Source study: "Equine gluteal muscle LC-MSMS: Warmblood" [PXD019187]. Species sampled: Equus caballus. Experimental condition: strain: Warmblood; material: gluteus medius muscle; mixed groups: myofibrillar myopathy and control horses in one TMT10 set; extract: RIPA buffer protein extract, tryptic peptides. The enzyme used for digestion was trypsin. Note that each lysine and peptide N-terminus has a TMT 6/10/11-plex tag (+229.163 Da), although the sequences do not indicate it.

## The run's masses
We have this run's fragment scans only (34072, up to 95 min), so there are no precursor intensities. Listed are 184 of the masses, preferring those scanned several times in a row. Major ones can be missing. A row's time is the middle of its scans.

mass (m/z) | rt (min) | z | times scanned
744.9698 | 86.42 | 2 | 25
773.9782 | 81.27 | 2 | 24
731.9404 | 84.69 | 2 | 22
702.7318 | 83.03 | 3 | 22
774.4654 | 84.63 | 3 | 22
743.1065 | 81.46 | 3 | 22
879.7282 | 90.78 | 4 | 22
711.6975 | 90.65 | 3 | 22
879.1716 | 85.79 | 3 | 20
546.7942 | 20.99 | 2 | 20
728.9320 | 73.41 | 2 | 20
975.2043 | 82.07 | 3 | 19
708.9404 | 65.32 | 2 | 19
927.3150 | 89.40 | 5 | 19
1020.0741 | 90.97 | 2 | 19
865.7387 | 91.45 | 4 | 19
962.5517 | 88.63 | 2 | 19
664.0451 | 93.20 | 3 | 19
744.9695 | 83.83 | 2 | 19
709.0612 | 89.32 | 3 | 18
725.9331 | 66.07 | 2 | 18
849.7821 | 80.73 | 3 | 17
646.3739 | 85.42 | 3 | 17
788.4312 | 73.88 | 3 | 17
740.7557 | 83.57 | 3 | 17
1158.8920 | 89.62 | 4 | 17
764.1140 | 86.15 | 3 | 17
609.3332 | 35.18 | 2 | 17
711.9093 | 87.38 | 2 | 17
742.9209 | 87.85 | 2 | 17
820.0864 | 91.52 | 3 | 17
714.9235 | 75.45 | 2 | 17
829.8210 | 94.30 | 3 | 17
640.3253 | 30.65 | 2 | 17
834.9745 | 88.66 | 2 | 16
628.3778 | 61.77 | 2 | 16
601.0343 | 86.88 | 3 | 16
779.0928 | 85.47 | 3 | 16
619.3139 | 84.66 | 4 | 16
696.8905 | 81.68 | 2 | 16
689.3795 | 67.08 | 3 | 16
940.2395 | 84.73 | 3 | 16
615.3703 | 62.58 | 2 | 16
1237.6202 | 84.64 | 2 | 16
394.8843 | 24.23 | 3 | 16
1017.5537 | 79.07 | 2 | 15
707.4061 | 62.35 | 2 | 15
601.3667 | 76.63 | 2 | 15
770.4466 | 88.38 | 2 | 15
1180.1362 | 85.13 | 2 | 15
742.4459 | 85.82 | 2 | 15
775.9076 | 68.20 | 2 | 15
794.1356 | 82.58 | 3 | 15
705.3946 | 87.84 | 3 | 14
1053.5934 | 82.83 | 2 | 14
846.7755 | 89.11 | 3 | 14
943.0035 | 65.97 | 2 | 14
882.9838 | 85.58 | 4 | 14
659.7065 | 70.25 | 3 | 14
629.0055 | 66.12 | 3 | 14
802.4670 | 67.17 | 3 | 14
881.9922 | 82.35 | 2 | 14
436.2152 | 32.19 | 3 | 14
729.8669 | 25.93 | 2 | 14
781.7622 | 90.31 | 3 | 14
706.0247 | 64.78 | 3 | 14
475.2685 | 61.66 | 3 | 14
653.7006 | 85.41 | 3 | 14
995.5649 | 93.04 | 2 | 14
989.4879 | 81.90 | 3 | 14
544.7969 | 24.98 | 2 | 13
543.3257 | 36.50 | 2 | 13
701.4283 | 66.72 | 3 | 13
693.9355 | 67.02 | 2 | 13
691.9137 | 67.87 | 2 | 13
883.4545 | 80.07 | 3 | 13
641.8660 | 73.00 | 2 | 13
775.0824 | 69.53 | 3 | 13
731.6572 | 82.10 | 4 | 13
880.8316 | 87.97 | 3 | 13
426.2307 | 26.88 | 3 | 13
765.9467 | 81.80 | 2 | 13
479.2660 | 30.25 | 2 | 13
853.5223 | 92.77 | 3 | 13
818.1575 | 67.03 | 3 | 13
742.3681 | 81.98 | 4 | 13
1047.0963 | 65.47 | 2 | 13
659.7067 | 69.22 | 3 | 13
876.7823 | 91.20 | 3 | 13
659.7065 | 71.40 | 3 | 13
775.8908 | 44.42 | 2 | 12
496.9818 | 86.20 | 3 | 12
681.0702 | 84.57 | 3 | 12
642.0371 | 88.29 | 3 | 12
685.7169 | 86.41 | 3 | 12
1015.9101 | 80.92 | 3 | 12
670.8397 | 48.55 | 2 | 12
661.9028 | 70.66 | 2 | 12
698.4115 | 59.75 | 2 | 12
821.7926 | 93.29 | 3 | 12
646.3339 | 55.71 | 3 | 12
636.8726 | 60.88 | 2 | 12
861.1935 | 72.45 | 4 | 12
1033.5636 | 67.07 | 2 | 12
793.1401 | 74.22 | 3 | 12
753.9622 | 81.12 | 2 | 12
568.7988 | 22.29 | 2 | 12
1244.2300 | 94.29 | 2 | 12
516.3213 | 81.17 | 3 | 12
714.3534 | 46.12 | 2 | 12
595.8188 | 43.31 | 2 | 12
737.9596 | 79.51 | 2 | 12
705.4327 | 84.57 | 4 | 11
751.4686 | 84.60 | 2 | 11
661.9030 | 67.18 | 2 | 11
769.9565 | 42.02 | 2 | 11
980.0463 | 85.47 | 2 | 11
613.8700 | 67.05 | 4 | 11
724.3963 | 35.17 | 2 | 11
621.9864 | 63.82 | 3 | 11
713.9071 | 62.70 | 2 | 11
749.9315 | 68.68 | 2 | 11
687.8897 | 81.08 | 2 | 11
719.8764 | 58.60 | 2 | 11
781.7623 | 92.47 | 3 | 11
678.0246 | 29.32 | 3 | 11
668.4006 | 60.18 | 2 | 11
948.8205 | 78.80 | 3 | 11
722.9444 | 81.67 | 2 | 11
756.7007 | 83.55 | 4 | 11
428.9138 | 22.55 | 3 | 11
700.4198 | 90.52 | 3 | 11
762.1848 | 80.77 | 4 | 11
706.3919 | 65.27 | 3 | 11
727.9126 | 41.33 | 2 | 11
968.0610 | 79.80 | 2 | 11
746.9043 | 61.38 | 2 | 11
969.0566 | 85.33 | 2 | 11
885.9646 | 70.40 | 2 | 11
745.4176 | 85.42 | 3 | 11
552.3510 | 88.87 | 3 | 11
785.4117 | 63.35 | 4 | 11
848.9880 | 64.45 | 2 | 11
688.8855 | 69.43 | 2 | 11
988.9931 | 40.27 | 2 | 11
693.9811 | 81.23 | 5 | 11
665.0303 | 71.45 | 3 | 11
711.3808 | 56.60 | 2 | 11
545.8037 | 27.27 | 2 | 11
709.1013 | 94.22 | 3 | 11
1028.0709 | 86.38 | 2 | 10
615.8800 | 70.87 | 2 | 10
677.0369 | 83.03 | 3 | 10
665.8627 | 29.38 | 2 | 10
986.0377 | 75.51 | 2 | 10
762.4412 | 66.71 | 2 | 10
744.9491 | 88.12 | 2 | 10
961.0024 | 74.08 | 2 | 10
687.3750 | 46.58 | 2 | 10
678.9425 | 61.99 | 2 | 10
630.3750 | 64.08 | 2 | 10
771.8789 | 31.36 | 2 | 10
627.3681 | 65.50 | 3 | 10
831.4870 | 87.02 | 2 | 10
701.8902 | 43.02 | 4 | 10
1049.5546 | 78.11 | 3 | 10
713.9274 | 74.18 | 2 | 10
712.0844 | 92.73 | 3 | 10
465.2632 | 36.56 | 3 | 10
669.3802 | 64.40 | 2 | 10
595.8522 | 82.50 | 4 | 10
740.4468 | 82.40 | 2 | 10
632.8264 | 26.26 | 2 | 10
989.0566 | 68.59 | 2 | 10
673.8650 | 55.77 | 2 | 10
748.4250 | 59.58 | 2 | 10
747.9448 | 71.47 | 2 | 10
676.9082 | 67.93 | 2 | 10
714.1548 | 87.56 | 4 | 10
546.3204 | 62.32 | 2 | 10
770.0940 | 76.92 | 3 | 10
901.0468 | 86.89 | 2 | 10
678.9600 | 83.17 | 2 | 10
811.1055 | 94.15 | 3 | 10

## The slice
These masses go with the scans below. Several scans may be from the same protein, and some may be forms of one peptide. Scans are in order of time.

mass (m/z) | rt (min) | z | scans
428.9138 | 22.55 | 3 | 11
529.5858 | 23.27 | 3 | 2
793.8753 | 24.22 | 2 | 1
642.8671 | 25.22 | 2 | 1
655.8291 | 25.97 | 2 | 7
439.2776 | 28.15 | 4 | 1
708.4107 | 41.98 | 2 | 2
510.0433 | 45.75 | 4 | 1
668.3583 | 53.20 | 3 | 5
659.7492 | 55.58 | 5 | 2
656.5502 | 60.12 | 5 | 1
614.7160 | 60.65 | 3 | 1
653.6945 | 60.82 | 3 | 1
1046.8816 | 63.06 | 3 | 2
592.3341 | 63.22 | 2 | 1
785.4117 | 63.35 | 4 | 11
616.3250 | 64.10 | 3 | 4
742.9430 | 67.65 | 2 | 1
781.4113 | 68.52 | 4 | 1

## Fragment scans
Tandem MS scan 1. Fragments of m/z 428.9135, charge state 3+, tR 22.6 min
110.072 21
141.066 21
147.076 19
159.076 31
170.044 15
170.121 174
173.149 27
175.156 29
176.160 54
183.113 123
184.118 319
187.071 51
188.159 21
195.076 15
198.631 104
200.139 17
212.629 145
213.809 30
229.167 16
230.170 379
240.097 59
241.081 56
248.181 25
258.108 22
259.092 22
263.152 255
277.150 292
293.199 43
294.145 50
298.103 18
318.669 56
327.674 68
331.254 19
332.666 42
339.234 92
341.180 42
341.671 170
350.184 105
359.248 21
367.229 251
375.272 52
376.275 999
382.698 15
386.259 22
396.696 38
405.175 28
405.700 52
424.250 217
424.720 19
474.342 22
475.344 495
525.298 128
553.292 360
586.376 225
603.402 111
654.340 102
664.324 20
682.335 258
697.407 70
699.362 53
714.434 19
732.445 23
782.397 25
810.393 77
Ion assignments: 376.275 -> y1+ | 475.344 -> y2+ | 230.170 -> intact tag | 553.292 -> b3+ | 184.118 -> b1++ | 277.150 -> b3++ | 682.335 -> b4+ | 367.229 -> b1+ | 586.376 -> y3-NH3+ | 424.250 -> b2+ | 341.671 -> b4++ | 212.629 -> b2++ | 525.298 -> a3+ | 603.402 -> y3+ | 654.340 -> a4+ | 339.234 -> a1+ | 810.393 -> b5+ | 240.097 -> EQ-H2O internal | 241.081 -> EE-H2O internal | 405.700 -> b5++ | 187.071 -> GE internal | 332.666 -> b4-H2O++ | 396.696 -> b5-H2O++ | 159.076 -> GE-CO internal | 782.397 -> a5+ | 732.445 -> y4+ | 258.108 -> EQ internal | 259.092 -> EE internal | 110.072 -> imm H | 359.248 -> y1-NH3+ | 664.324 -> b4-H2O+ | 714.434 -> y4-H2O+
Best match: HGEEQVK (confidence 0.99)

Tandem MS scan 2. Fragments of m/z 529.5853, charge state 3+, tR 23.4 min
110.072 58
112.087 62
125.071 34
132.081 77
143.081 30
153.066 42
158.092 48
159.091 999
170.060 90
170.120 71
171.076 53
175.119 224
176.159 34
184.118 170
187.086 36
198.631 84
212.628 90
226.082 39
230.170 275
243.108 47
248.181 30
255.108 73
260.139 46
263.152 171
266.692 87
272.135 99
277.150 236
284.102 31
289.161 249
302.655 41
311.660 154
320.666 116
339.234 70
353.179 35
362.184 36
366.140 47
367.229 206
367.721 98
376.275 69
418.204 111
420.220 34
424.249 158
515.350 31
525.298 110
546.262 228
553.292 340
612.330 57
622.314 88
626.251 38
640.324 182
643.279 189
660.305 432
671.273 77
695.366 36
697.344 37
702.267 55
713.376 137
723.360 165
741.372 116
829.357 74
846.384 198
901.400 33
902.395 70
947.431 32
Ion assignments: 159.091 -> imm W | 660.305 -> y5+ | 553.292 -> b3+ | 230.170 -> intact tag | 289.161 -> y2+ | 277.150 -> b3++ | 546.262 -> y4+ | 175.119 -> y1+ | 367.229 -> b1+ | 846.384 -> y6+ | 643.279 -> y5-NH3+ | 640.324 -> b4+ | 184.118 -> b1++ | 723.360 -> b5-H2O+ | 424.249 -> b2+ | 311.660 -> b4-H2O++ | 713.376 -> a5+ | 741.372 -> b5+ | 320.666 -> b4++ | 418.204 -> y3+ | 525.298 -> a3+ | 272.135 -> y2-NH3+ | 212.628 -> b2++ | 622.314 -> b4-H2O+ | 829.357 -> y6-NH3+ | 339.234 -> a1+ | 112.087 -> imm R-NH3 | 110.072 -> imm H | 612.330 -> a4+ | 158.092 -> y1-NH3+ | 243.108 -> NQ internal | 362.184 -> b5-H2O++ | 947.431 -> y7+
Best match: HGESTWNQENR (confidence 0.99)

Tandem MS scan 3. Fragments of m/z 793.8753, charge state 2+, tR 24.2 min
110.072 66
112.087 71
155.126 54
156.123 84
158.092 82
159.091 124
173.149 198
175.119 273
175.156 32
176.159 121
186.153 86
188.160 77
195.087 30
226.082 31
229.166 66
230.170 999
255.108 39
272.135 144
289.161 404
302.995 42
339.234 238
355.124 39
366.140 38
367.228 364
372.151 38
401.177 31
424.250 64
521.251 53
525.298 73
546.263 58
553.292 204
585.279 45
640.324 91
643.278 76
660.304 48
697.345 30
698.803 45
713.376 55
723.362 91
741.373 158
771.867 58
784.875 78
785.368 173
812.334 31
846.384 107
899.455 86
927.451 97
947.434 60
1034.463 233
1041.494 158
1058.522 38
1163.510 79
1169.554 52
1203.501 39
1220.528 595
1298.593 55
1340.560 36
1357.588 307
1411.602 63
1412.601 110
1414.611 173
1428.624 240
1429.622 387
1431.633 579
Same neutral mass as scan 2, in a different charge state. Shared peaks include scan 2's b4+, b5+, y1+, y2+, y4+, y5+, y6+ and y7+.
Ion assignments: 230.170 -> intact tag | 1220.528 -> y10+ | 289.161 -> y2+ | 367.228 -> b1+ | 175.119 -> y1+ | 339.234 -> a1+ | 1034.463 -> y8+ | 553.292 -> b3+ | 785.368 -> precursor-NH3++ | 1041.494 -> b7+ | 741.373 -> b5+ | 272.135 -> y2-NH3+ | 159.091 -> imm W | 846.384 -> y6+ | 927.451 -> b6+ | 723.362 -> b5-H2O+ | 640.324 -> b4+ | 899.455 -> a6+ | 158.092 -> y1-NH3+ | 1163.510 -> y9+ | 784.875 -> precursor-H2O++ | 643.278 -> y5-NH3+ | 525.298 -> a3+ | 112.087 -> imm R-NH3 | 110.072 -> imm H | 424.250 -> b2+ | 947.434 -> y7+ | 546.263 -> y4+ | 713.376 -> a5+ | 1298.593 -> b9+ | 521.251 -> b7++ | 1169.554 -> b8+ | 660.304 -> y5+ | 585.279 -> b8++ | 1203.501 -> y10-NH3+ | 372.151 -> NQE internal | 401.177 -> y3-NH3+
Best match: HGESTWNQENR (confidence 0.99)

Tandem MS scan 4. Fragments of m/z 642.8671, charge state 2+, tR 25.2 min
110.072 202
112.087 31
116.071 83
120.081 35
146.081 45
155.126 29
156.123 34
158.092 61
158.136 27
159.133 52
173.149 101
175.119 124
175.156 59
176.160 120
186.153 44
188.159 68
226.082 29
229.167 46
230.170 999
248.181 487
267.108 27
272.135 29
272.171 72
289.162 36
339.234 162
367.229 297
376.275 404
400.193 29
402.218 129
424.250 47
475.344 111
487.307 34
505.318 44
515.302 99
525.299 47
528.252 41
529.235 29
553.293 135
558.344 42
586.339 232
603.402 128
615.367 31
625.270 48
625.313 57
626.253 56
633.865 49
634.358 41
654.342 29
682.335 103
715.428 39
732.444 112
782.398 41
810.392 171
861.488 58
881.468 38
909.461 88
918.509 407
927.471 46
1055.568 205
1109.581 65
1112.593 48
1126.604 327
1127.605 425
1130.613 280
The same neutral mass as scan 1, at another charge, but 3 min later. Recurring here: that scan's b2+, b3+, b4+, b5+, y1+, y2+, y3+ and y4+.
Ion assignments: 230.170 -> intact tag | 918.509 -> y6+ | 376.275 -> y1+ | 367.229 -> b1+ | 110.072 -> imm H | 810.392 -> b5+ | 339.234 -> a1+ | 553.293 -> b3+ | 603.402 -> y3+ | 732.444 -> y4+ | 475.344 -> y2+ | 682.335 -> b4+ | 909.461 -> b6+ | 861.488 -> y5+ | 633.865 -> precursor-H2O++ | 525.299 -> a3+ | 424.250 -> b2+ | 634.358 -> precursor-NH3++ | 782.398 -> a5+ | 881.468 -> a6+ | 654.342 -> a4+
Best match: HGEEQVK (confidence 0.99)

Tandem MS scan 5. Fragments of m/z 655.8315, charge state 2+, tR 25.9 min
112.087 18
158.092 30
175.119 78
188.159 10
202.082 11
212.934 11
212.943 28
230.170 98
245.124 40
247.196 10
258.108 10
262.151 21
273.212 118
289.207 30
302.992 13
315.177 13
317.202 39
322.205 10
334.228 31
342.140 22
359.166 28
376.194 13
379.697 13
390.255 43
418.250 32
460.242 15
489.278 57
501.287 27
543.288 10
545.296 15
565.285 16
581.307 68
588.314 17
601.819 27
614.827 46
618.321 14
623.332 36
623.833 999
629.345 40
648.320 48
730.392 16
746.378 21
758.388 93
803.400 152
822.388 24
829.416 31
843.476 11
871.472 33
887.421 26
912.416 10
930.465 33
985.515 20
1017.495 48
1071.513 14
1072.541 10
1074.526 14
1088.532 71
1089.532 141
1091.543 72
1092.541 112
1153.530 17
Ion assignments: 623.833 -> precursor-CH4SO++ | 230.170 -> intact tag | 758.388 -> b5-CH4SO+ | 175.119 -> y1+ | 489.278 -> y4+ | 390.255 -> a2+ | 629.345 -> b4-CH4SO+ | 245.124 -> y2-NH3+ | 317.202 -> b1+ | 871.472 -> b6-CH4SO+ | 930.465 -> y8-CH4SO+ | 418.250 -> b2+ | 829.416 -> y7-CH4SO+ | 158.092 -> y1-NH3+ | 289.207 -> a1+ | 359.166 -> y3-NH3+ | 501.287 -> b3-CH4SO+ | 822.388 -> b5+ | 746.378 -> y6+ | 262.151 -> y2+ | 985.515 -> b7-CH4SO+ | 112.087 -> imm R-NH3 | 565.285 -> b3+ | 618.321 -> y5+ | 376.194 -> y3+ | 1072.541 -> b8-CH4SO+
Best match: STM(+15.99)QELNSR (confidence 0.99)

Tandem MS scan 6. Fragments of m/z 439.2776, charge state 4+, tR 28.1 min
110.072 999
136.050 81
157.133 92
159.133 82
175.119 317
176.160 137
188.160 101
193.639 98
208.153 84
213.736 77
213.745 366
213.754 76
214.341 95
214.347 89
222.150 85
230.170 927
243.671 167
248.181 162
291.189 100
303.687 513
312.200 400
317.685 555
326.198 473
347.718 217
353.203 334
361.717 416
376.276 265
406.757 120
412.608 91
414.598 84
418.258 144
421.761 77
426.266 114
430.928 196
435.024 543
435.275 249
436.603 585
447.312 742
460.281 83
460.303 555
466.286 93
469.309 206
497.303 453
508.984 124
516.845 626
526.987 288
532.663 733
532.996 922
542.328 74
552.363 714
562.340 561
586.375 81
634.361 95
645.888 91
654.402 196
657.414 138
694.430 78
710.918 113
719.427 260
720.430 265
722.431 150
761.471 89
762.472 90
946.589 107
Ion assignments: 110.072 -> imm H | 230.170 -> intact tag | 447.312 -> y2+ | 552.363 -> y6++ | 516.845 -> y5++ | 436.603 -> b8+++ | 562.340 -> y3+ | 460.303 -> y4++ | 317.685 -> b4-NH3++ | 435.024 -> precursor-NH3++++ | 326.198 -> b4++ | 497.303 -> b3-NH3+ | 361.717 -> b5++ | 353.203 -> b5-NH3++ | 376.276 -> y1+ | 435.275 -> precursor-NH3++++ isotope | 654.402 -> b8++ | 722.431 -> b5+ | 418.258 -> b6++ | 657.414 -> AIKD internal | 426.266 -> b2-NH3+ | 193.639 -> b1++ | 634.361 -> b4-NH3+ | 645.888 -> b8-NH3++ | 222.150 -> b2++ | 460.281 -> b9+++ | 586.375 -> IKD internal | 694.430 -> a5+
Best match: RGAHAIKDAK (confidence 0.99)

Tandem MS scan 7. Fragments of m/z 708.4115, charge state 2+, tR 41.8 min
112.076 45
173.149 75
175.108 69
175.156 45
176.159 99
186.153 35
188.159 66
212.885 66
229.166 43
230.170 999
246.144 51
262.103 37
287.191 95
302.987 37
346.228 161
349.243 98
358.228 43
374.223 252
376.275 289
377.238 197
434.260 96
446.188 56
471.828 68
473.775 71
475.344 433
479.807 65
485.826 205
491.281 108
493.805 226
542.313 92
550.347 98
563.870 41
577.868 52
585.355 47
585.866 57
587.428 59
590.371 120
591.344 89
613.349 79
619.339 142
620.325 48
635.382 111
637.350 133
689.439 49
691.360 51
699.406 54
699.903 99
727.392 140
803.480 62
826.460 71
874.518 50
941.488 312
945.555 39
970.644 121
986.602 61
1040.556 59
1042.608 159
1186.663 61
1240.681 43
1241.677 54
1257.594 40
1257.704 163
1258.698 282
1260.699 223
Ion assignments: 230.170 -> intact tag | 475.344 -> y2+ | 941.488 -> b8+ | 376.275 -> y1+ | 374.223 -> b2+ | 346.228 -> a2+ | 1042.608 -> y8+ | 727.392 -> b6+ | 590.371 -> y3+ | 699.903 -> precursor-NH3++ | 287.191 -> b1+ | 542.313 -> b4+ | 613.349 -> b5+ | 826.460 -> b7+ | 803.480 -> y5+ | 1040.556 -> b9+ | 699.406 -> precursor-H2O++ | 874.518 -> y6+ | 689.439 -> y4+ | 585.355 -> a5+ | 945.555 -> y7+
Best match: GSPAANVDVK (confidence 0.99)

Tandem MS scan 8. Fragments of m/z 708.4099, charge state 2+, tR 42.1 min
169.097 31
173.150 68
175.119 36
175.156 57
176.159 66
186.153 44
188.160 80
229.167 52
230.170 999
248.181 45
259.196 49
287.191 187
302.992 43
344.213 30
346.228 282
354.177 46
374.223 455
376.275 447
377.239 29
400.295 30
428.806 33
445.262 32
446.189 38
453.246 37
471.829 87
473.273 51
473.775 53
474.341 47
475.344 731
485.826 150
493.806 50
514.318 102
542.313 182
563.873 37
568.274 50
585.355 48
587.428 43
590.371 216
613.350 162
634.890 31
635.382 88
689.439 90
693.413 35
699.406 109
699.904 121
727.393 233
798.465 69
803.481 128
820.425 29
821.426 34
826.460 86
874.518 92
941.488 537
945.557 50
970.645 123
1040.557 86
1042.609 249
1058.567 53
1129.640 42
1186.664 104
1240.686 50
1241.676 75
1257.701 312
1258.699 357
The same precursor as scan 7 and at about the same time. Shared peaks include scan 7's y1+, y2+, y3+, y4+, y5+, y6+, y7+ and y8+.
Ion assignments: 230.170 -> intact tag | 475.344 -> y2+ | 941.488 -> b8+ | 374.223 -> b2+ | 376.275 -> y1+ | 346.228 -> a2+ | 1042.609 -> y8+ | 727.393 -> b6+ | 590.371 -> y3+ | 287.191 -> b1+ | 542.313 -> b4+ | 613.350 -> b5+ | 803.481 -> y5+ | 699.904 -> precursor-NH3++ | 699.406 -> precursor-H2O++ | 514.318 -> a4+ | 874.518 -> y6+ | 689.439 -> y4+ | 1040.557 -> b9+ | 826.460 -> b7+ | 798.465 -> a7+ | 568.274 -> PAANVD internal | 945.557 -> y7+ | 259.196 -> a1+ | 585.355 -> a5+ | 354.177 -> PAAN internal | 1129.640 -> y9+ | 453.246 -> PAANV internal | 169.097 -> PA internal
Best match: GSPAANVDVK (confidence 0.99)

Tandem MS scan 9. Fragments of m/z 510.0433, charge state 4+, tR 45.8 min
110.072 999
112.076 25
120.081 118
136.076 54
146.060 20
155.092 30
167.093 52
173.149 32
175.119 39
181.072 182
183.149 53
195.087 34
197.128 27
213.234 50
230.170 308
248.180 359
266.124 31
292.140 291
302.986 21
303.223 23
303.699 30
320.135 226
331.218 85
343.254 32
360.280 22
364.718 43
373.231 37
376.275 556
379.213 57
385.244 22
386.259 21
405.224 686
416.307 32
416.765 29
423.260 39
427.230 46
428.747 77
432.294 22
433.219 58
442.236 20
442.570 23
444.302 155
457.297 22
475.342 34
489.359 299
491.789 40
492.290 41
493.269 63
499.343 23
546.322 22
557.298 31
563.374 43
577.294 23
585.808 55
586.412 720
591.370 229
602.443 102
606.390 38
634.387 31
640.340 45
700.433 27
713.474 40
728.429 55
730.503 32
Ion assignments: 110.072 -> imm H | 376.275 -> y1+ | 230.170 -> intact tag | 489.359 -> y2+ | 591.370 -> b3+ | 444.302 -> b2+ | 120.081 -> imm F | 602.443 -> y3+ | 331.218 -> b1+ | 428.747 -> b5++ | 493.269 -> b6++ | 585.808 -> b8++ | 728.429 -> b4+ | 167.093 -> GH-CO internal | 364.718 -> b4++ | 563.374 -> a3+ | 492.290 -> HQLL internal | 713.474 -> y4-NH3+ | 195.087 -> GH internal | 730.503 -> y4+ | 416.307 -> a2+ | 266.124 -> HQ internal | 557.298 -> b7++ | 700.433 -> a4+ | 303.223 -> a1+ | 577.294 -> b8-NH3++
Best match: TIFHQEQGHQLLK (confidence 0.99)

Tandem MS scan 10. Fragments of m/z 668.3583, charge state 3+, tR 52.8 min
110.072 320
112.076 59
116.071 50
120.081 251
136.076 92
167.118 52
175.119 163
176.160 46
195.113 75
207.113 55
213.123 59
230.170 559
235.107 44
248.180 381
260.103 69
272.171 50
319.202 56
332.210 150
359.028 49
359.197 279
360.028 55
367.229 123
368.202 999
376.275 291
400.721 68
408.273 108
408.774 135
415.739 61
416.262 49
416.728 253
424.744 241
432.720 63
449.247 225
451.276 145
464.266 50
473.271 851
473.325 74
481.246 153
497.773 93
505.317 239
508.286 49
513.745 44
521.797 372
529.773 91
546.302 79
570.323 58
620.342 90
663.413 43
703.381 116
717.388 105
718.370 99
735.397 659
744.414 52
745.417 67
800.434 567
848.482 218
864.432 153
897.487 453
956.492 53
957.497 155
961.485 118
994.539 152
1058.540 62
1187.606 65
Ion assignments: 368.202 -> b4++ | 473.271 -> b6++ | 735.397 -> b4+ | 800.434 -> y5-CH4SO+ | 230.170 -> intact tag | 897.487 -> y6-CH4SO+ | 521.797 -> b7++ | 376.275 -> y1+ | 359.197 -> b4-H2O++ | 120.081 -> imm F | 424.744 -> b5++ | 505.317 -> y2+ | 449.247 -> y6-CH4SO++ | 848.482 -> b5+ | 864.432 -> y5+ | 481.246 -> y6++ | 994.539 -> y7-CH4SO+ | 961.485 -> y6+ | 703.381 -> y4-CH4SO+ | 717.388 -> b4-H2O+ | 718.370 -> b4-NH3+ | 497.773 -> y7-CH4SO++ | 529.773 -> y7++ | 620.342 -> y3+ | 195.113 -> PP internal | 400.721 -> y5-CH4SO++ | 432.720 -> y5++ | 1058.540 -> y7+ | 415.739 -> b5-H2O++ | 570.323 -> b8++ | 207.113 -> SF-CO internal | 167.118 -> PP-CO internal | 464.266 -> b6-H2O++ | 235.107 -> SF internal
Best match: RSFDIPPPPM(+15.99)DEK (confidence 0.99)

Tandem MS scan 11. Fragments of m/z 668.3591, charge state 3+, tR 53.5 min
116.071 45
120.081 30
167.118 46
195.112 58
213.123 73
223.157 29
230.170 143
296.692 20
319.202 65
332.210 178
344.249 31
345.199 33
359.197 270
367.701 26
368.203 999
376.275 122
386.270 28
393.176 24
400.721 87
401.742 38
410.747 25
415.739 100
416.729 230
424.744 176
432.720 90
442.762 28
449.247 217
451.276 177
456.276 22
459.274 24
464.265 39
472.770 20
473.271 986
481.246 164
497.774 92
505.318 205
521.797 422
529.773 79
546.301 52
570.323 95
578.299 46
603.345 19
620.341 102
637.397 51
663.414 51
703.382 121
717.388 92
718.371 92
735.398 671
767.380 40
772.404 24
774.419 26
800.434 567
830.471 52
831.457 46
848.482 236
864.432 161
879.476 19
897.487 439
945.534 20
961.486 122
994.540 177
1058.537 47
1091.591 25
Same precursor as scan 10. The peaks in common include scan 10's y2+, y3+, y5+, y5++, y6+, y6++, y7+ and y7++.
Ion assignments: 368.203 -> b4++ | 473.271 -> b6++ | 735.398 -> b4+ | 800.434 -> y5-CH4SO+ | 897.487 -> y6-CH4SO+ | 521.797 -> b7++ | 359.197 -> b4-H2O++ | 848.482 -> b5+ | 449.247 -> y6-CH4SO++ | 505.318 -> y2+ | 994.540 -> y7-CH4SO+ | 424.744 -> b5++ | 481.246 -> y6++ | 864.432 -> y5+ | 230.170 -> intact tag | 961.486 -> y6+ | 376.275 -> y1+ | 703.382 -> y4-CH4SO+ | 620.341 -> y3+ | 415.739 -> b5-H2O++ | 570.323 -> b8++ | 497.774 -> y7-CH4SO++ | 717.388 -> b4-H2O+ | 718.371 -> b4-NH3+ | 432.720 -> y5++ | 400.721 -> y5-CH4SO++ | 529.773 -> y7++ | 195.112 -> PP internal | 830.471 -> b5-H2O+ | 546.301 -> y8-CH4SO++ | 1058.537 -> y7+ | 578.299 -> y8++ | 167.118 -> PP-CO internal | 831.457 -> b5-NH3+ | 767.380 -> y4+ | 464.265 -> b6-H2O++ | 120.081 -> imm F | 386.270 -> b1+ | 1091.591 -> y8-CH4SO+ | 456.276 -> b2-NH3+ | 945.534 -> b6+ | 603.345 -> b3-NH3+
Best match: RSFDIPPPPM(+15.99)DEK (confidence 0.99)

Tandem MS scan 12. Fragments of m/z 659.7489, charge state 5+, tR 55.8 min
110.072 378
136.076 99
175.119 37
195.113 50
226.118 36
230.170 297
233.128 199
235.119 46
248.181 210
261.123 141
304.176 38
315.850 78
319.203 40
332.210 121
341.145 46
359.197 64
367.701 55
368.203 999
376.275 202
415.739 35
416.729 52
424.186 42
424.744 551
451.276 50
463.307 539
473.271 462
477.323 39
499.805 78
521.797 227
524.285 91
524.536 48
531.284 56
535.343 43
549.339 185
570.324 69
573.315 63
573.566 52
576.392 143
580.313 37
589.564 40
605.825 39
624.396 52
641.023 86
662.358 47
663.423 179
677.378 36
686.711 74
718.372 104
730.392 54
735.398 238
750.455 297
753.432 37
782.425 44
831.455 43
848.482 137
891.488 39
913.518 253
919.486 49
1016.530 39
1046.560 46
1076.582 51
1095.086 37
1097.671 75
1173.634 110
Relative to scan 11, the neutral mass is about 1291.65 Da heavier. The peaks in common include scan 11's b4+, b4++, b5+, b5++, b6++, b7++, b8++ and y1+.
Ion assignments: 368.203 -> b4++ | 424.744 -> b5++ | 463.307 -> y2+ | 473.271 -> b6++ | 110.072 -> imm H | 750.455 -> y5+ | 230.170 -> intact tag | 913.518 -> y6+ | 735.398 -> b4+ | 521.797 -> b7++ | 376.275 -> y1+ | 233.128 -> PY-CO internal | 663.423 -> y4+ | 576.392 -> y3+ | 261.123 -> PY internal | 848.482 -> b5+ | 1173.634 -> y8+ | 718.372 -> b4-NH3+ | 136.076 -> imm Y | 570.324 -> b8++ | 359.197 -> b4-H2O++ | 1076.582 -> y7+ | 195.113 -> PP internal | 662.358 -> b13+++ | 235.119 -> HP internal | 831.455 -> b5-NH3+ | 424.186 -> PYY internal | 415.739 -> b5-H2O++
Best match: RSFDIPPPPM(+15.99)DEKHPYYSSISK (confidence 0.99)

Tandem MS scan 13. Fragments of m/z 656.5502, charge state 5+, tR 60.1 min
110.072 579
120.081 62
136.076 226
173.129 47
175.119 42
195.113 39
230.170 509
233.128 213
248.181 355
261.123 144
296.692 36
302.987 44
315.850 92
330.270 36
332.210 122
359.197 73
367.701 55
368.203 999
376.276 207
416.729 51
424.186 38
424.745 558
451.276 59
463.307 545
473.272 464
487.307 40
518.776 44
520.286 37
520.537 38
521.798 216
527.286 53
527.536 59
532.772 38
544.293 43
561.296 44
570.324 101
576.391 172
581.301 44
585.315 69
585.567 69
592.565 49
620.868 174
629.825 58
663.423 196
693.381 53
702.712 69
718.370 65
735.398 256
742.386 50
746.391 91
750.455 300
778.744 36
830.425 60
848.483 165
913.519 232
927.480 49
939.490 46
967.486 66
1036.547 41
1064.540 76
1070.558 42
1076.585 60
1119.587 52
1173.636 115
Relative to scan 12, this peptide measures about 15.99 Da lighter. Recurring here: scan 12's y1+, y2+, y3+, y4+, y5+, y6+, y7+ and y8+.
Ion assignments: 368.203 -> b4++ | 110.072 -> imm H | 424.745 -> b5++ | 463.307 -> y2+ | 230.170 -> intact tag | 473.272 -> b6++ | 750.455 -> y5+ | 735.398 -> b4+ | 913.519 -> y6+ | 136.076 -> imm Y | 521.798 -> b7++ | 233.128 -> PY-CO internal | 376.276 -> y1+ | 663.423 -> y4+ | 576.391 -> y3+ | 848.483 -> b5+ | 261.123 -> PY internal | 1173.636 -> y8+ | 570.324 -> b8++ | 746.391 -> y15+++ | 359.197 -> b4-H2O++ | 702.712 -> b14+++ | 967.486 -> PMDEKH internal | 718.370 -> b4-NH3+ | 120.081 -> imm F | 1076.585 -> y7+ | 830.425 -> PMDEK internal | 927.480 -> PPMDEK internal | 939.490 -> b20+++ | 1070.558 -> y14++ | 487.307 -> EK internal | 195.113 -> PP internal | 424.186 -> PYY internal | 778.744 -> y16+++
Best match: RSFDIPPPPMDEKHPYYSSISK (confidence 0.99)

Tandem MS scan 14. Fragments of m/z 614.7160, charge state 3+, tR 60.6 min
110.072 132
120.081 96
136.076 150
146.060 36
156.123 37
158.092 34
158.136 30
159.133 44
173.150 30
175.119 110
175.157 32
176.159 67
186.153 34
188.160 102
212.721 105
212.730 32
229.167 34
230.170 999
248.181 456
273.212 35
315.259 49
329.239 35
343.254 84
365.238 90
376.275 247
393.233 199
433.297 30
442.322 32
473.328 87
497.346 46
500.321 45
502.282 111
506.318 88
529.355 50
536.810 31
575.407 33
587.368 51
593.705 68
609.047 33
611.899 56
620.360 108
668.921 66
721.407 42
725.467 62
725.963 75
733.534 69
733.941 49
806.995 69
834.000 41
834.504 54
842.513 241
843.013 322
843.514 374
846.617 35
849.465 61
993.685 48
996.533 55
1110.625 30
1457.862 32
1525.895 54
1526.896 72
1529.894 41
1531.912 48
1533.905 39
Ion assignments: 230.170 -> intact tag | 376.275 -> y1+ | 393.233 -> b1+ | 136.076 -> imm Y | 620.360 -> b3+ | 120.081 -> imm F | 365.238 -> a1+ | 506.318 -> b2+ | 725.963 -> y8++ isotope | 733.534 -> y2+ | 668.921 -> y7++ | 725.467 -> y8++ | 849.465 -> b5+ | 611.899 -> y6++ | 996.533 -> b6+ | 733.941 -> b8++ | 993.685 -> y4+ | 497.346 -> y4++ | 721.407 -> b4+ | 846.617 -> y3+ | 609.047 -> precursor-NH3+++
Best match: YLNTQFIKK (confidence 0.99)

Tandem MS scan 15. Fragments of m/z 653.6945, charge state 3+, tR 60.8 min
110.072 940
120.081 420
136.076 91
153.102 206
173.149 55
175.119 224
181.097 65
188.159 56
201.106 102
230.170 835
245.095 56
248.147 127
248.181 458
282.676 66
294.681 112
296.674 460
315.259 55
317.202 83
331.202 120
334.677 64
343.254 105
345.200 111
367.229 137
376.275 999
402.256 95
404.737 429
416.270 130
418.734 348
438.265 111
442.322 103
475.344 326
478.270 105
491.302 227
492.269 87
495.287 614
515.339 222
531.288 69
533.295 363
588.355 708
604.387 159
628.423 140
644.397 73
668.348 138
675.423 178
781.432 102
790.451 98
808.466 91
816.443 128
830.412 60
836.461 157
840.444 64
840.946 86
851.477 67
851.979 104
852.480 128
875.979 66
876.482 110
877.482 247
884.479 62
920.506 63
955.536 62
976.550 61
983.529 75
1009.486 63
Ion assignments: 376.275 -> y1+ | 110.072 -> imm H | 230.170 -> intact tag | 495.287 -> b3+ | 296.674 -> b4++ | 120.081 -> imm F | 418.734 -> b6++ | 475.344 -> y2+ | 877.482 -> y6+ | 675.423 -> y4+ | 604.387 -> y3+ | 836.461 -> b6+ | 367.229 -> b1+ | 248.147 -> b3++ | 438.265 -> b2+ | 345.200 -> b5++ | 790.451 -> y5+ | 808.466 -> a6+ | 492.269 -> b7++ | 983.529 -> b7+ | 955.536 -> a7+ | 976.550 -> y7+
Best match: HAGPPFFVSDAEVK (confidence 0.99)

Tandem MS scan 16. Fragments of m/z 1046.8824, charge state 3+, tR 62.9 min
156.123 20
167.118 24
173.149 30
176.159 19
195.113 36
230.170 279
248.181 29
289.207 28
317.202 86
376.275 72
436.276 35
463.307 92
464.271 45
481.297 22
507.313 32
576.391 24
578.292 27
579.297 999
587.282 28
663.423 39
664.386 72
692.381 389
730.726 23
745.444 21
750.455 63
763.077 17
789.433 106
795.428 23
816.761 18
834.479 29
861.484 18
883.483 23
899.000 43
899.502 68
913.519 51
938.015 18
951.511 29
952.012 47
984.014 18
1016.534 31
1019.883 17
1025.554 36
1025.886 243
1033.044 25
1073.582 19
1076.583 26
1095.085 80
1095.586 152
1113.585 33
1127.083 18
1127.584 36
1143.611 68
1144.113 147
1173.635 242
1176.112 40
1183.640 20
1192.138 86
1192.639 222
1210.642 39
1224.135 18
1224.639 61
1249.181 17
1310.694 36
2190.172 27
Against scan 12, this peptide measures about 156.08 Da lighter. Shared peaks include that scan's y1+, y2+, y3+, y4+, y5+, y6+, y7+ and y8+.
Ion assignments: 579.297 -> b3+ | 692.381 -> b4+ | 230.170 -> intact tag | 1173.635 -> y8+ | 1192.639 -> y17-CH4SO++ isotope | 1095.586 -> y15-CH4SO++ isotope | 789.433 -> b5+ | 463.307 -> y2+ | 317.202 -> b1+ | 1192.138 -> y17-CH4SO++ | 1095.085 -> y15-CH4SO++ | 664.386 -> a4+ | 376.275 -> y1+ | 899.502 -> y11++ isotope | 750.455 -> y5+ | 913.519 -> y6+ | 464.271 -> b2+ | 899.000 -> y11++ | 663.423 -> y4+ | 195.113 -> PP internal | 1025.554 -> precursor-CH4SO+++ | 1127.584 -> y15++ isotope | 1310.694 -> y9+ | 436.276 -> a2+ | 834.479 -> y10++ | 289.207 -> a1+ | 1076.583 -> y7+ | 576.391 -> y3+ | 167.118 -> PP-CO internal | 1127.083 -> y15++ | 1224.135 -> y17++
Best match: SFDIPPPPM(+15.99)DEKHPYYSSISK (confidence 0.99)

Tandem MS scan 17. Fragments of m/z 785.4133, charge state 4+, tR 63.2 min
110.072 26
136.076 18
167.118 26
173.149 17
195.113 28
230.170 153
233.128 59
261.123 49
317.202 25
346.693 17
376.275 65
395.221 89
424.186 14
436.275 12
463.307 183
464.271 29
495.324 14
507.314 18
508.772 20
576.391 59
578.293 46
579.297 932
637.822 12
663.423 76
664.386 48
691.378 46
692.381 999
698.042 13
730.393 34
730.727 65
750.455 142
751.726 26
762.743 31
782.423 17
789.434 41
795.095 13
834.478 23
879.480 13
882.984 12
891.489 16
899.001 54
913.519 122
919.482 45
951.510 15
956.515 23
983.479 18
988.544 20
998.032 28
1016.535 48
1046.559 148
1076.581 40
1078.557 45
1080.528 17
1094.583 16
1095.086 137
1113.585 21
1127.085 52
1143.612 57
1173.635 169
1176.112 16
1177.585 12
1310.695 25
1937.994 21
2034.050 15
The same neutral mass as scan 16, in a different charge state and at about the same time. The peaks in common include that scan's y5+, y6+, y7+, y8+, y9+, y10++, y11++ and y15++.
Ion assignments: 692.381 -> b4+ | 579.297 -> b3+ | 463.307 -> y2+ | 1173.635 -> y8+ | 230.170 -> intact tag | 1046.559 -> y14-CH4SO++ | 750.455 -> y5+ | 1095.086 -> y15-CH4SO++ | 913.519 -> y6+ | 663.423 -> y4+ | 376.275 -> y1+ | 233.128 -> PY-CO internal | 576.391 -> y3+ | 899.001 -> y11++ | 1127.085 -> y15++ | 261.123 -> PY internal | 664.386 -> a4+ | 1078.557 -> y14++ | 789.434 -> b5+ | 1076.581 -> y7+ | 464.271 -> b2+ | 195.113 -> PP internal | 110.072 -> imm H | 751.726 -> y15+++ | 167.118 -> PP-CO internal | 317.202 -> b1+ | 1310.695 -> y9+ | 834.478 -> y10++ | 956.515 -> y12++ | 983.479 -> PM(+15.99)DEKH internal | 136.076 -> imm Y | 495.324 -> KH internal | 424.186 -> PYY internal | 436.275 -> a2+
Best match: SFDIPPPPM(+15.99)DEKHPYYSSISK (confidence 0.99)

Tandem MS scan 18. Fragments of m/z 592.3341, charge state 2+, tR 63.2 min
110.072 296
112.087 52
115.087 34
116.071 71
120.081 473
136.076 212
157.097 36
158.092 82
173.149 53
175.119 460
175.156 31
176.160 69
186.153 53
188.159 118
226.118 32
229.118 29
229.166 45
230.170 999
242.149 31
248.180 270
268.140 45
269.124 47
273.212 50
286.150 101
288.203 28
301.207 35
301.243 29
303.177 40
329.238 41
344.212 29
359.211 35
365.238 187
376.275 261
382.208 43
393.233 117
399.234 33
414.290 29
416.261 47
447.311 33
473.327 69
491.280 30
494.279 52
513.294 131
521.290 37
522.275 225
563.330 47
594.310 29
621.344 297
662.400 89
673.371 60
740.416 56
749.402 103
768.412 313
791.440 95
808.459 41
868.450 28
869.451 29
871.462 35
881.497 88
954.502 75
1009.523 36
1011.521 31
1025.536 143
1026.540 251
Ion assignments: 230.170 -> intact tag | 120.081 -> imm F | 175.119 -> y1+ | 768.412 -> b4+ | 621.344 -> b3+ | 522.275 -> b2+ | 136.076 -> imm Y | 365.238 -> a1+ | 393.233 -> b1+ | 286.150 -> y2-NH3+ | 791.440 -> y6+ | 662.400 -> y5+ | 881.497 -> b5+ | 158.092 -> y1-NH3+ | 740.416 -> a4+ | 494.279 -> a2+ | 112.087 -> imm R-NH3 | 416.261 -> y3+ | 563.330 -> y4+ | 303.177 -> y2+ | 399.234 -> y3-NH3+ | 242.149 -> LQ internal | 229.118 -> EV internal
Best match: YEVFLQR (confidence 0.99)

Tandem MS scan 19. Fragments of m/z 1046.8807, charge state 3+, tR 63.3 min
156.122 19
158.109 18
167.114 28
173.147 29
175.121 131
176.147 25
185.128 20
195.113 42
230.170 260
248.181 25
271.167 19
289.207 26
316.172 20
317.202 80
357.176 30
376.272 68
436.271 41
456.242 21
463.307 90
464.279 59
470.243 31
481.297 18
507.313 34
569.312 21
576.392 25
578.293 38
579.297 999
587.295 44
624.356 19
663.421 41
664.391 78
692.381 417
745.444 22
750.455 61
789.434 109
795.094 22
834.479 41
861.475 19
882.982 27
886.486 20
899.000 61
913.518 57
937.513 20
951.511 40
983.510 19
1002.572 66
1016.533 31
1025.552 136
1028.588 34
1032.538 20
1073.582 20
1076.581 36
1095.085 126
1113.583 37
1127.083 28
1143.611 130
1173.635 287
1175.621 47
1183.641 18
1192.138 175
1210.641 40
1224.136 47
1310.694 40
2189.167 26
Same neutral mass as scan 17, at another charge and at about the same time. The peaks in common include that scan's y5+, y6+, y7+, y8+, y9+, y10++, y11++ and y15++.
Ion assignments: 579.297 -> b3+ | 692.381 -> b4+ | 1173.635 -> y8+ | 230.170 -> intact tag | 1192.138 -> y17-CH4SO++ | 1025.552 -> precursor-CH4SO+++ | 1143.611 -> y16-CH4SO++ | 1095.085 -> y15-CH4SO++ | 789.434 -> b5+ | 463.307 -> y2+ | 317.202 -> b1+ | 376.272 -> y1+ | 750.455 -> y5+ | 899.000 -> y11++ | 913.518 -> y6+ | 1224.136 -> y17++ | 1175.621 -> y16++ | 195.113 -> PP internal | 834.479 -> y10++ | 436.271 -> a2+ | 663.421 -> y4+ | 1310.694 -> y9+ | 1076.581 -> y7+ | 1127.083 -> y15++ | 289.207 -> a1+ | 2189.167 -> y15-CH4SO+ | 576.392 -> y3+ | 886.486 -> b6+ | 983.510 -> b13++
Best match: SFDIPPPPM(+15.99)DEKHPYYSSISK (confidence 0.99)

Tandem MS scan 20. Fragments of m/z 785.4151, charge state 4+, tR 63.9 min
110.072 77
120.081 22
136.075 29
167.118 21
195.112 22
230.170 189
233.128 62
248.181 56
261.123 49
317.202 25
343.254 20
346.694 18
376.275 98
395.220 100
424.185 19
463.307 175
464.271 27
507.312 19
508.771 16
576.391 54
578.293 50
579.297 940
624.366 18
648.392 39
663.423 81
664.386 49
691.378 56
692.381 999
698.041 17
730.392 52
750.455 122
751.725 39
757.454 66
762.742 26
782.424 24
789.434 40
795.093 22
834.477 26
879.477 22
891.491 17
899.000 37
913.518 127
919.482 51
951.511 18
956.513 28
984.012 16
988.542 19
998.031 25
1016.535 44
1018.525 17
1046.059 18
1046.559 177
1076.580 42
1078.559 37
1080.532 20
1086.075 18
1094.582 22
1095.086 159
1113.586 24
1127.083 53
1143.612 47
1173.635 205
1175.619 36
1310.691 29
Same neutral mass as scan 16, at another charge. Recurring here: scan 16's y5+, y6+, y7+, y8+, y9+, y10++, y11++ and y15++.
Ion assignments: 692.381 -> b4+ | 579.297 -> b3+ | 1173.635 -> y8+ | 230.170 -> intact tag | 1046.559 -> y14-CH4SO++ | 463.307 -> y2+ | 1095.086 -> y15-CH4SO++ | 913.518 -> y6+ | 750.455 -> y5+ | 376.275 -> y1+ | 663.423 -> y4+ | 110.072 -> imm H | 233.128 -> PY-CO internal | 576.391 -> y3+ | 1127.083 -> y15++ | 261.123 -> PY internal | 664.386 -> a4+ | 1143.612 -> y16-CH4SO++ | 1076.580 -> y7+ | 789.434 -> b5+ | 751.725 -> y15+++ | 1078.559 -> y14++ | 899.000 -> y11++ | 1175.619 -> y16++ | 136.075 -> imm Y | 1310.691 -> y9+ | 956.513 -> y12++ | 464.271 -> b2+ | 834.477 -> y10++ | 317.202 -> b1+ | 195.112 -> PP internal | 120.081 -> imm F | 167.118 -> PP-CO internal | 424.185 -> PYY internal | 624.366 -> EKH internal
Best match: SFDIPPPPM(+15.99)DEKHPYYSSISK (confidence 0.99)

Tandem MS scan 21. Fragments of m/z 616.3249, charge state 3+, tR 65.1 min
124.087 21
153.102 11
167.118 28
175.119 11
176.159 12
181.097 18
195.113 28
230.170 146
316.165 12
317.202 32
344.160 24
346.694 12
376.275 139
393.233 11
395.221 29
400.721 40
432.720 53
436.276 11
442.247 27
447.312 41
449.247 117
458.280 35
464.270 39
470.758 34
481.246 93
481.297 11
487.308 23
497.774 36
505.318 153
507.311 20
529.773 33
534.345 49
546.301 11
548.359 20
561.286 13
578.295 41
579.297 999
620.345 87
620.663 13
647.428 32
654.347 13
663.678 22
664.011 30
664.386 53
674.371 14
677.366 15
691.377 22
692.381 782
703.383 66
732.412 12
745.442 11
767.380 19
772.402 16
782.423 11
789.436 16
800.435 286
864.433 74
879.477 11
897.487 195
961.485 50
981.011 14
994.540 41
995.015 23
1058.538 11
Relative to scan 10, the neutral mass is about 156.10 Da lighter. Shared peaks include that scan's y2+, y3+, y5+, y5++, y6+, y6++, y7+ and y7++. Shifted by that mass: scan 10's b4+ to 579.297 (b3+ here), b5+ to 692.381 (b4+ here).
Ion assignments: 579.297 -> b3+ | 692.381 -> b4+ | 800.435 -> y5-CH4SO+ | 897.487 -> y6-CH4SO+ | 505.318 -> y2+ | 230.170 -> intact tag | 376.275 -> y1+ | 449.247 -> y6-CH4SO++ | 481.246 -> y6++ | 620.345 -> y3+ | 864.433 -> y5+ | 703.383 -> y4-CH4SO+ | 664.386 -> a4+ | 432.720 -> y5++ | 961.485 -> y6+ | 578.295 -> y8++ | 994.540 -> y7-CH4SO+ | 400.721 -> y5-CH4SO++ | 464.270 -> b2+ | 497.774 -> y7-CH4SO++ | 529.773 -> y7++ | 317.202 -> b1+ | 167.118 -> PP-CO internal | 195.113 -> PP internal | 487.308 -> y2-H2O+ | 767.380 -> y4+ | 789.436 -> b5+ | 674.371 -> b4-H2O+ | 561.286 -> b3-H2O+ | 546.301 -> y8-CH4SO++ | 436.276 -> a2+ | 1058.538 -> y7+
Best match: SFDIPPPPM(+15.99)DEK (confidence 0.99)

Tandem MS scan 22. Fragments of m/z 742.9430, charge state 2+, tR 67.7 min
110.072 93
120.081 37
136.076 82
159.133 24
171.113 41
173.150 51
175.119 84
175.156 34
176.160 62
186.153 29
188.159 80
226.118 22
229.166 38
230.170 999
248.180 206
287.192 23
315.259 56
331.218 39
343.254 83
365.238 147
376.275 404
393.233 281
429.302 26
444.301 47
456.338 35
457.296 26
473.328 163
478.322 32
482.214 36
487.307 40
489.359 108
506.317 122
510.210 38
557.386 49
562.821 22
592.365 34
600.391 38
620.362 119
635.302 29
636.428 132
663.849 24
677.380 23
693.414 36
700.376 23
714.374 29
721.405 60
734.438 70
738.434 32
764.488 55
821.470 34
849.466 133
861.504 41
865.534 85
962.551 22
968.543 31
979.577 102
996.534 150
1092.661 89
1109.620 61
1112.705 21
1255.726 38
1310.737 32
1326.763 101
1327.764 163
Against scan 14, the neutral mass is about 357.25 Da lighter. Shared peaks include that scan's b1+, b2+, b3+, b4+, b5+, b6+ and y1+. Moved by the same mass: that scan's y3+ to 489.359 (y2+ here), y4+ to 636.428 (y3+ here).
Ion assignments: 230.170 -> intact tag | 376.275 -> y1+ | 393.233 -> b1+ | 996.534 -> b6+ | 365.238 -> a1+ | 849.466 -> b5+ | 636.428 -> y3+ | 506.317 -> b2+ | 620.362 -> b3+ | 489.359 -> y2+ | 979.577 -> y6+ | 1092.661 -> y7+ | 865.534 -> y5+ | 136.076 -> imm Y | 734.438 -> precursor-NH3++ | 1109.620 -> b7+ | 721.405 -> b4+ | 764.488 -> y4+ | 120.081 -> imm F | 693.414 -> a4+ | 821.470 -> a5+ | 592.365 -> a3+ | 478.322 -> a2+ | 968.543 -> a6+ | 962.551 -> y6-NH3+
Best match: YLNTQFIK (confidence 0.99)

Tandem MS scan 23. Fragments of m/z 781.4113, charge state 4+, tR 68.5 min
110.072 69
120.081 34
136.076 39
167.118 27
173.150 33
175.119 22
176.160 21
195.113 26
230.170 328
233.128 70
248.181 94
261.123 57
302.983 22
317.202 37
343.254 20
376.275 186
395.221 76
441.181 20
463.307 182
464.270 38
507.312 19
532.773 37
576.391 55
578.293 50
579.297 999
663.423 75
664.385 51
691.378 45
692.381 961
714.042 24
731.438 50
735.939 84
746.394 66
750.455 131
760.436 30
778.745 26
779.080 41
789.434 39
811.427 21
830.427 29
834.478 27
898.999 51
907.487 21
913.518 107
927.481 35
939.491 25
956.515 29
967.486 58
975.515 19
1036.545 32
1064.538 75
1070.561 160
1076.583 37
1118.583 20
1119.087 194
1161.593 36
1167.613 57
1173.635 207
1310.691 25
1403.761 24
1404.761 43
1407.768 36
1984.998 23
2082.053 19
Relative to scan 19, the neutral mass is about 16.00 Da lighter. Recurring here: that scan's y4+, y5+, y6+, y7+, y8+, y9+, y10++ and y11++. Shifted by that mass, divided by the ion's charge: scan 19's b13++ to 975.515, y15++ to 1119.087, y16++ to 1167.613.
Ion assignments: 579.297 -> b3+ | 692.381 -> b4+ | 230.170 -> intact tag | 1173.635 -> y8+ | 1119.087 -> y15++ | 376.275 -> y1+ | 463.307 -> y2+ | 1070.561 -> y14++ | 750.455 -> y5+ | 913.518 -> y6+ | 663.423 -> y4+ | 233.128 -> PY-CO internal | 110.072 -> imm H | 746.394 -> y15+++ | 967.486 -> PMDEKH internal | 261.123 -> PY internal | 1167.613 -> y16++ | 576.391 -> y3+ | 664.385 -> a4+ | 898.999 -> y11++ | 779.080 -> y16+++ isotope | 789.434 -> b5+ | 136.076 -> imm Y | 464.270 -> b2+ | 1076.583 -> y7+ | 317.202 -> b1+ | 927.481 -> PPMDEK internal | 120.081 -> imm F | 830.427 -> PMDEK internal | 956.515 -> y12++ | 834.478 -> y10++ | 167.118 -> PP-CO internal | 195.113 -> PP internal | 778.745 -> y16+++ | 1310.691 -> y9+ | 714.042 -> y14+++ | 441.181 -> PPMD internal | 975.515 -> b13++
Best match: SFDIPPPPMDEKHPYYSSISK (confidence 0.99)

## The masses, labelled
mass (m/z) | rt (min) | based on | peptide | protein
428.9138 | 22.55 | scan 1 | HGEEQVK | PGAM2
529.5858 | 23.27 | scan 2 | HGESTWNQENR | PGAM2
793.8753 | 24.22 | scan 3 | HGESTWNQENR | PGAM2
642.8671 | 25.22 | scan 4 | HGEEQVK | PGAM2
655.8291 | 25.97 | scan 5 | STM(+15.99)QELNSR | KRT9 of Homo sapiens (or a close relative), a contaminant
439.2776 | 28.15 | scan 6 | RGAHAIKDAK | PGAM2
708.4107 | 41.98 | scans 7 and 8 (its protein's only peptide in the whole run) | GSPAANVDVK | TTR (rests on one peptide)
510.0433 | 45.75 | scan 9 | TIFHQEQGHQLLK | TPMT
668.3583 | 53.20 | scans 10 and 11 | RSFDIPPPPM(+15.99)DEK | PGAM2
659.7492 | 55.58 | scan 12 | RSFDIPPPPM(+15.99)DEKHPYYSSISK | PGAM2
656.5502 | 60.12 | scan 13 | RSFDIPPPPMDEKHPYYSSISK | PGAM2
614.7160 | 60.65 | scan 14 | YLNTQFIKK | CUL2
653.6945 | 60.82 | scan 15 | HAGPPFFVSDAEVK | TPMT
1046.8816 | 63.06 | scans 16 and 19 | SFDIPPPPM(+15.99)DEKHPYYSSISK | PGAM2
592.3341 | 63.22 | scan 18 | YEVFLQR | MYO1C
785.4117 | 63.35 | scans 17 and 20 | SFDIPPPPM(+15.99)DEKHPYYSSISK | PGAM2
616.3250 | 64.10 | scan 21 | SFDIPPPPM(+15.99)DEK | PGAM2
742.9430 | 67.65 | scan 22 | YLNTQFIK | CUL2
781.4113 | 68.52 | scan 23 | SFDIPPPPMDEKHPYYSSISK | PGAM2

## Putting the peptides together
- Scans 1, 2, 3, 4, 6, 10, 11, 12, 13, 16, 17, 19, 20, 21 and 23: 7 peptides of Phosphoglycerate mutase (PGAM2, A0A9L0SBP2). These scans cover residues 11-21, 40-49, 107-113 and 117-138 of its 253 residues.
- Scans 9 and 15: 2 peptides of Thiopurine S-methyltransferase (TPMT, Q3BCR6). These scans cover residues 38-50 and 192-205 of its 245 residues.
- Scans 14 and 22: 2 peptides of Cullin-2 (CUL2, A0A9L0TEB6). These scans cover residues 132-140 of its 770 residues.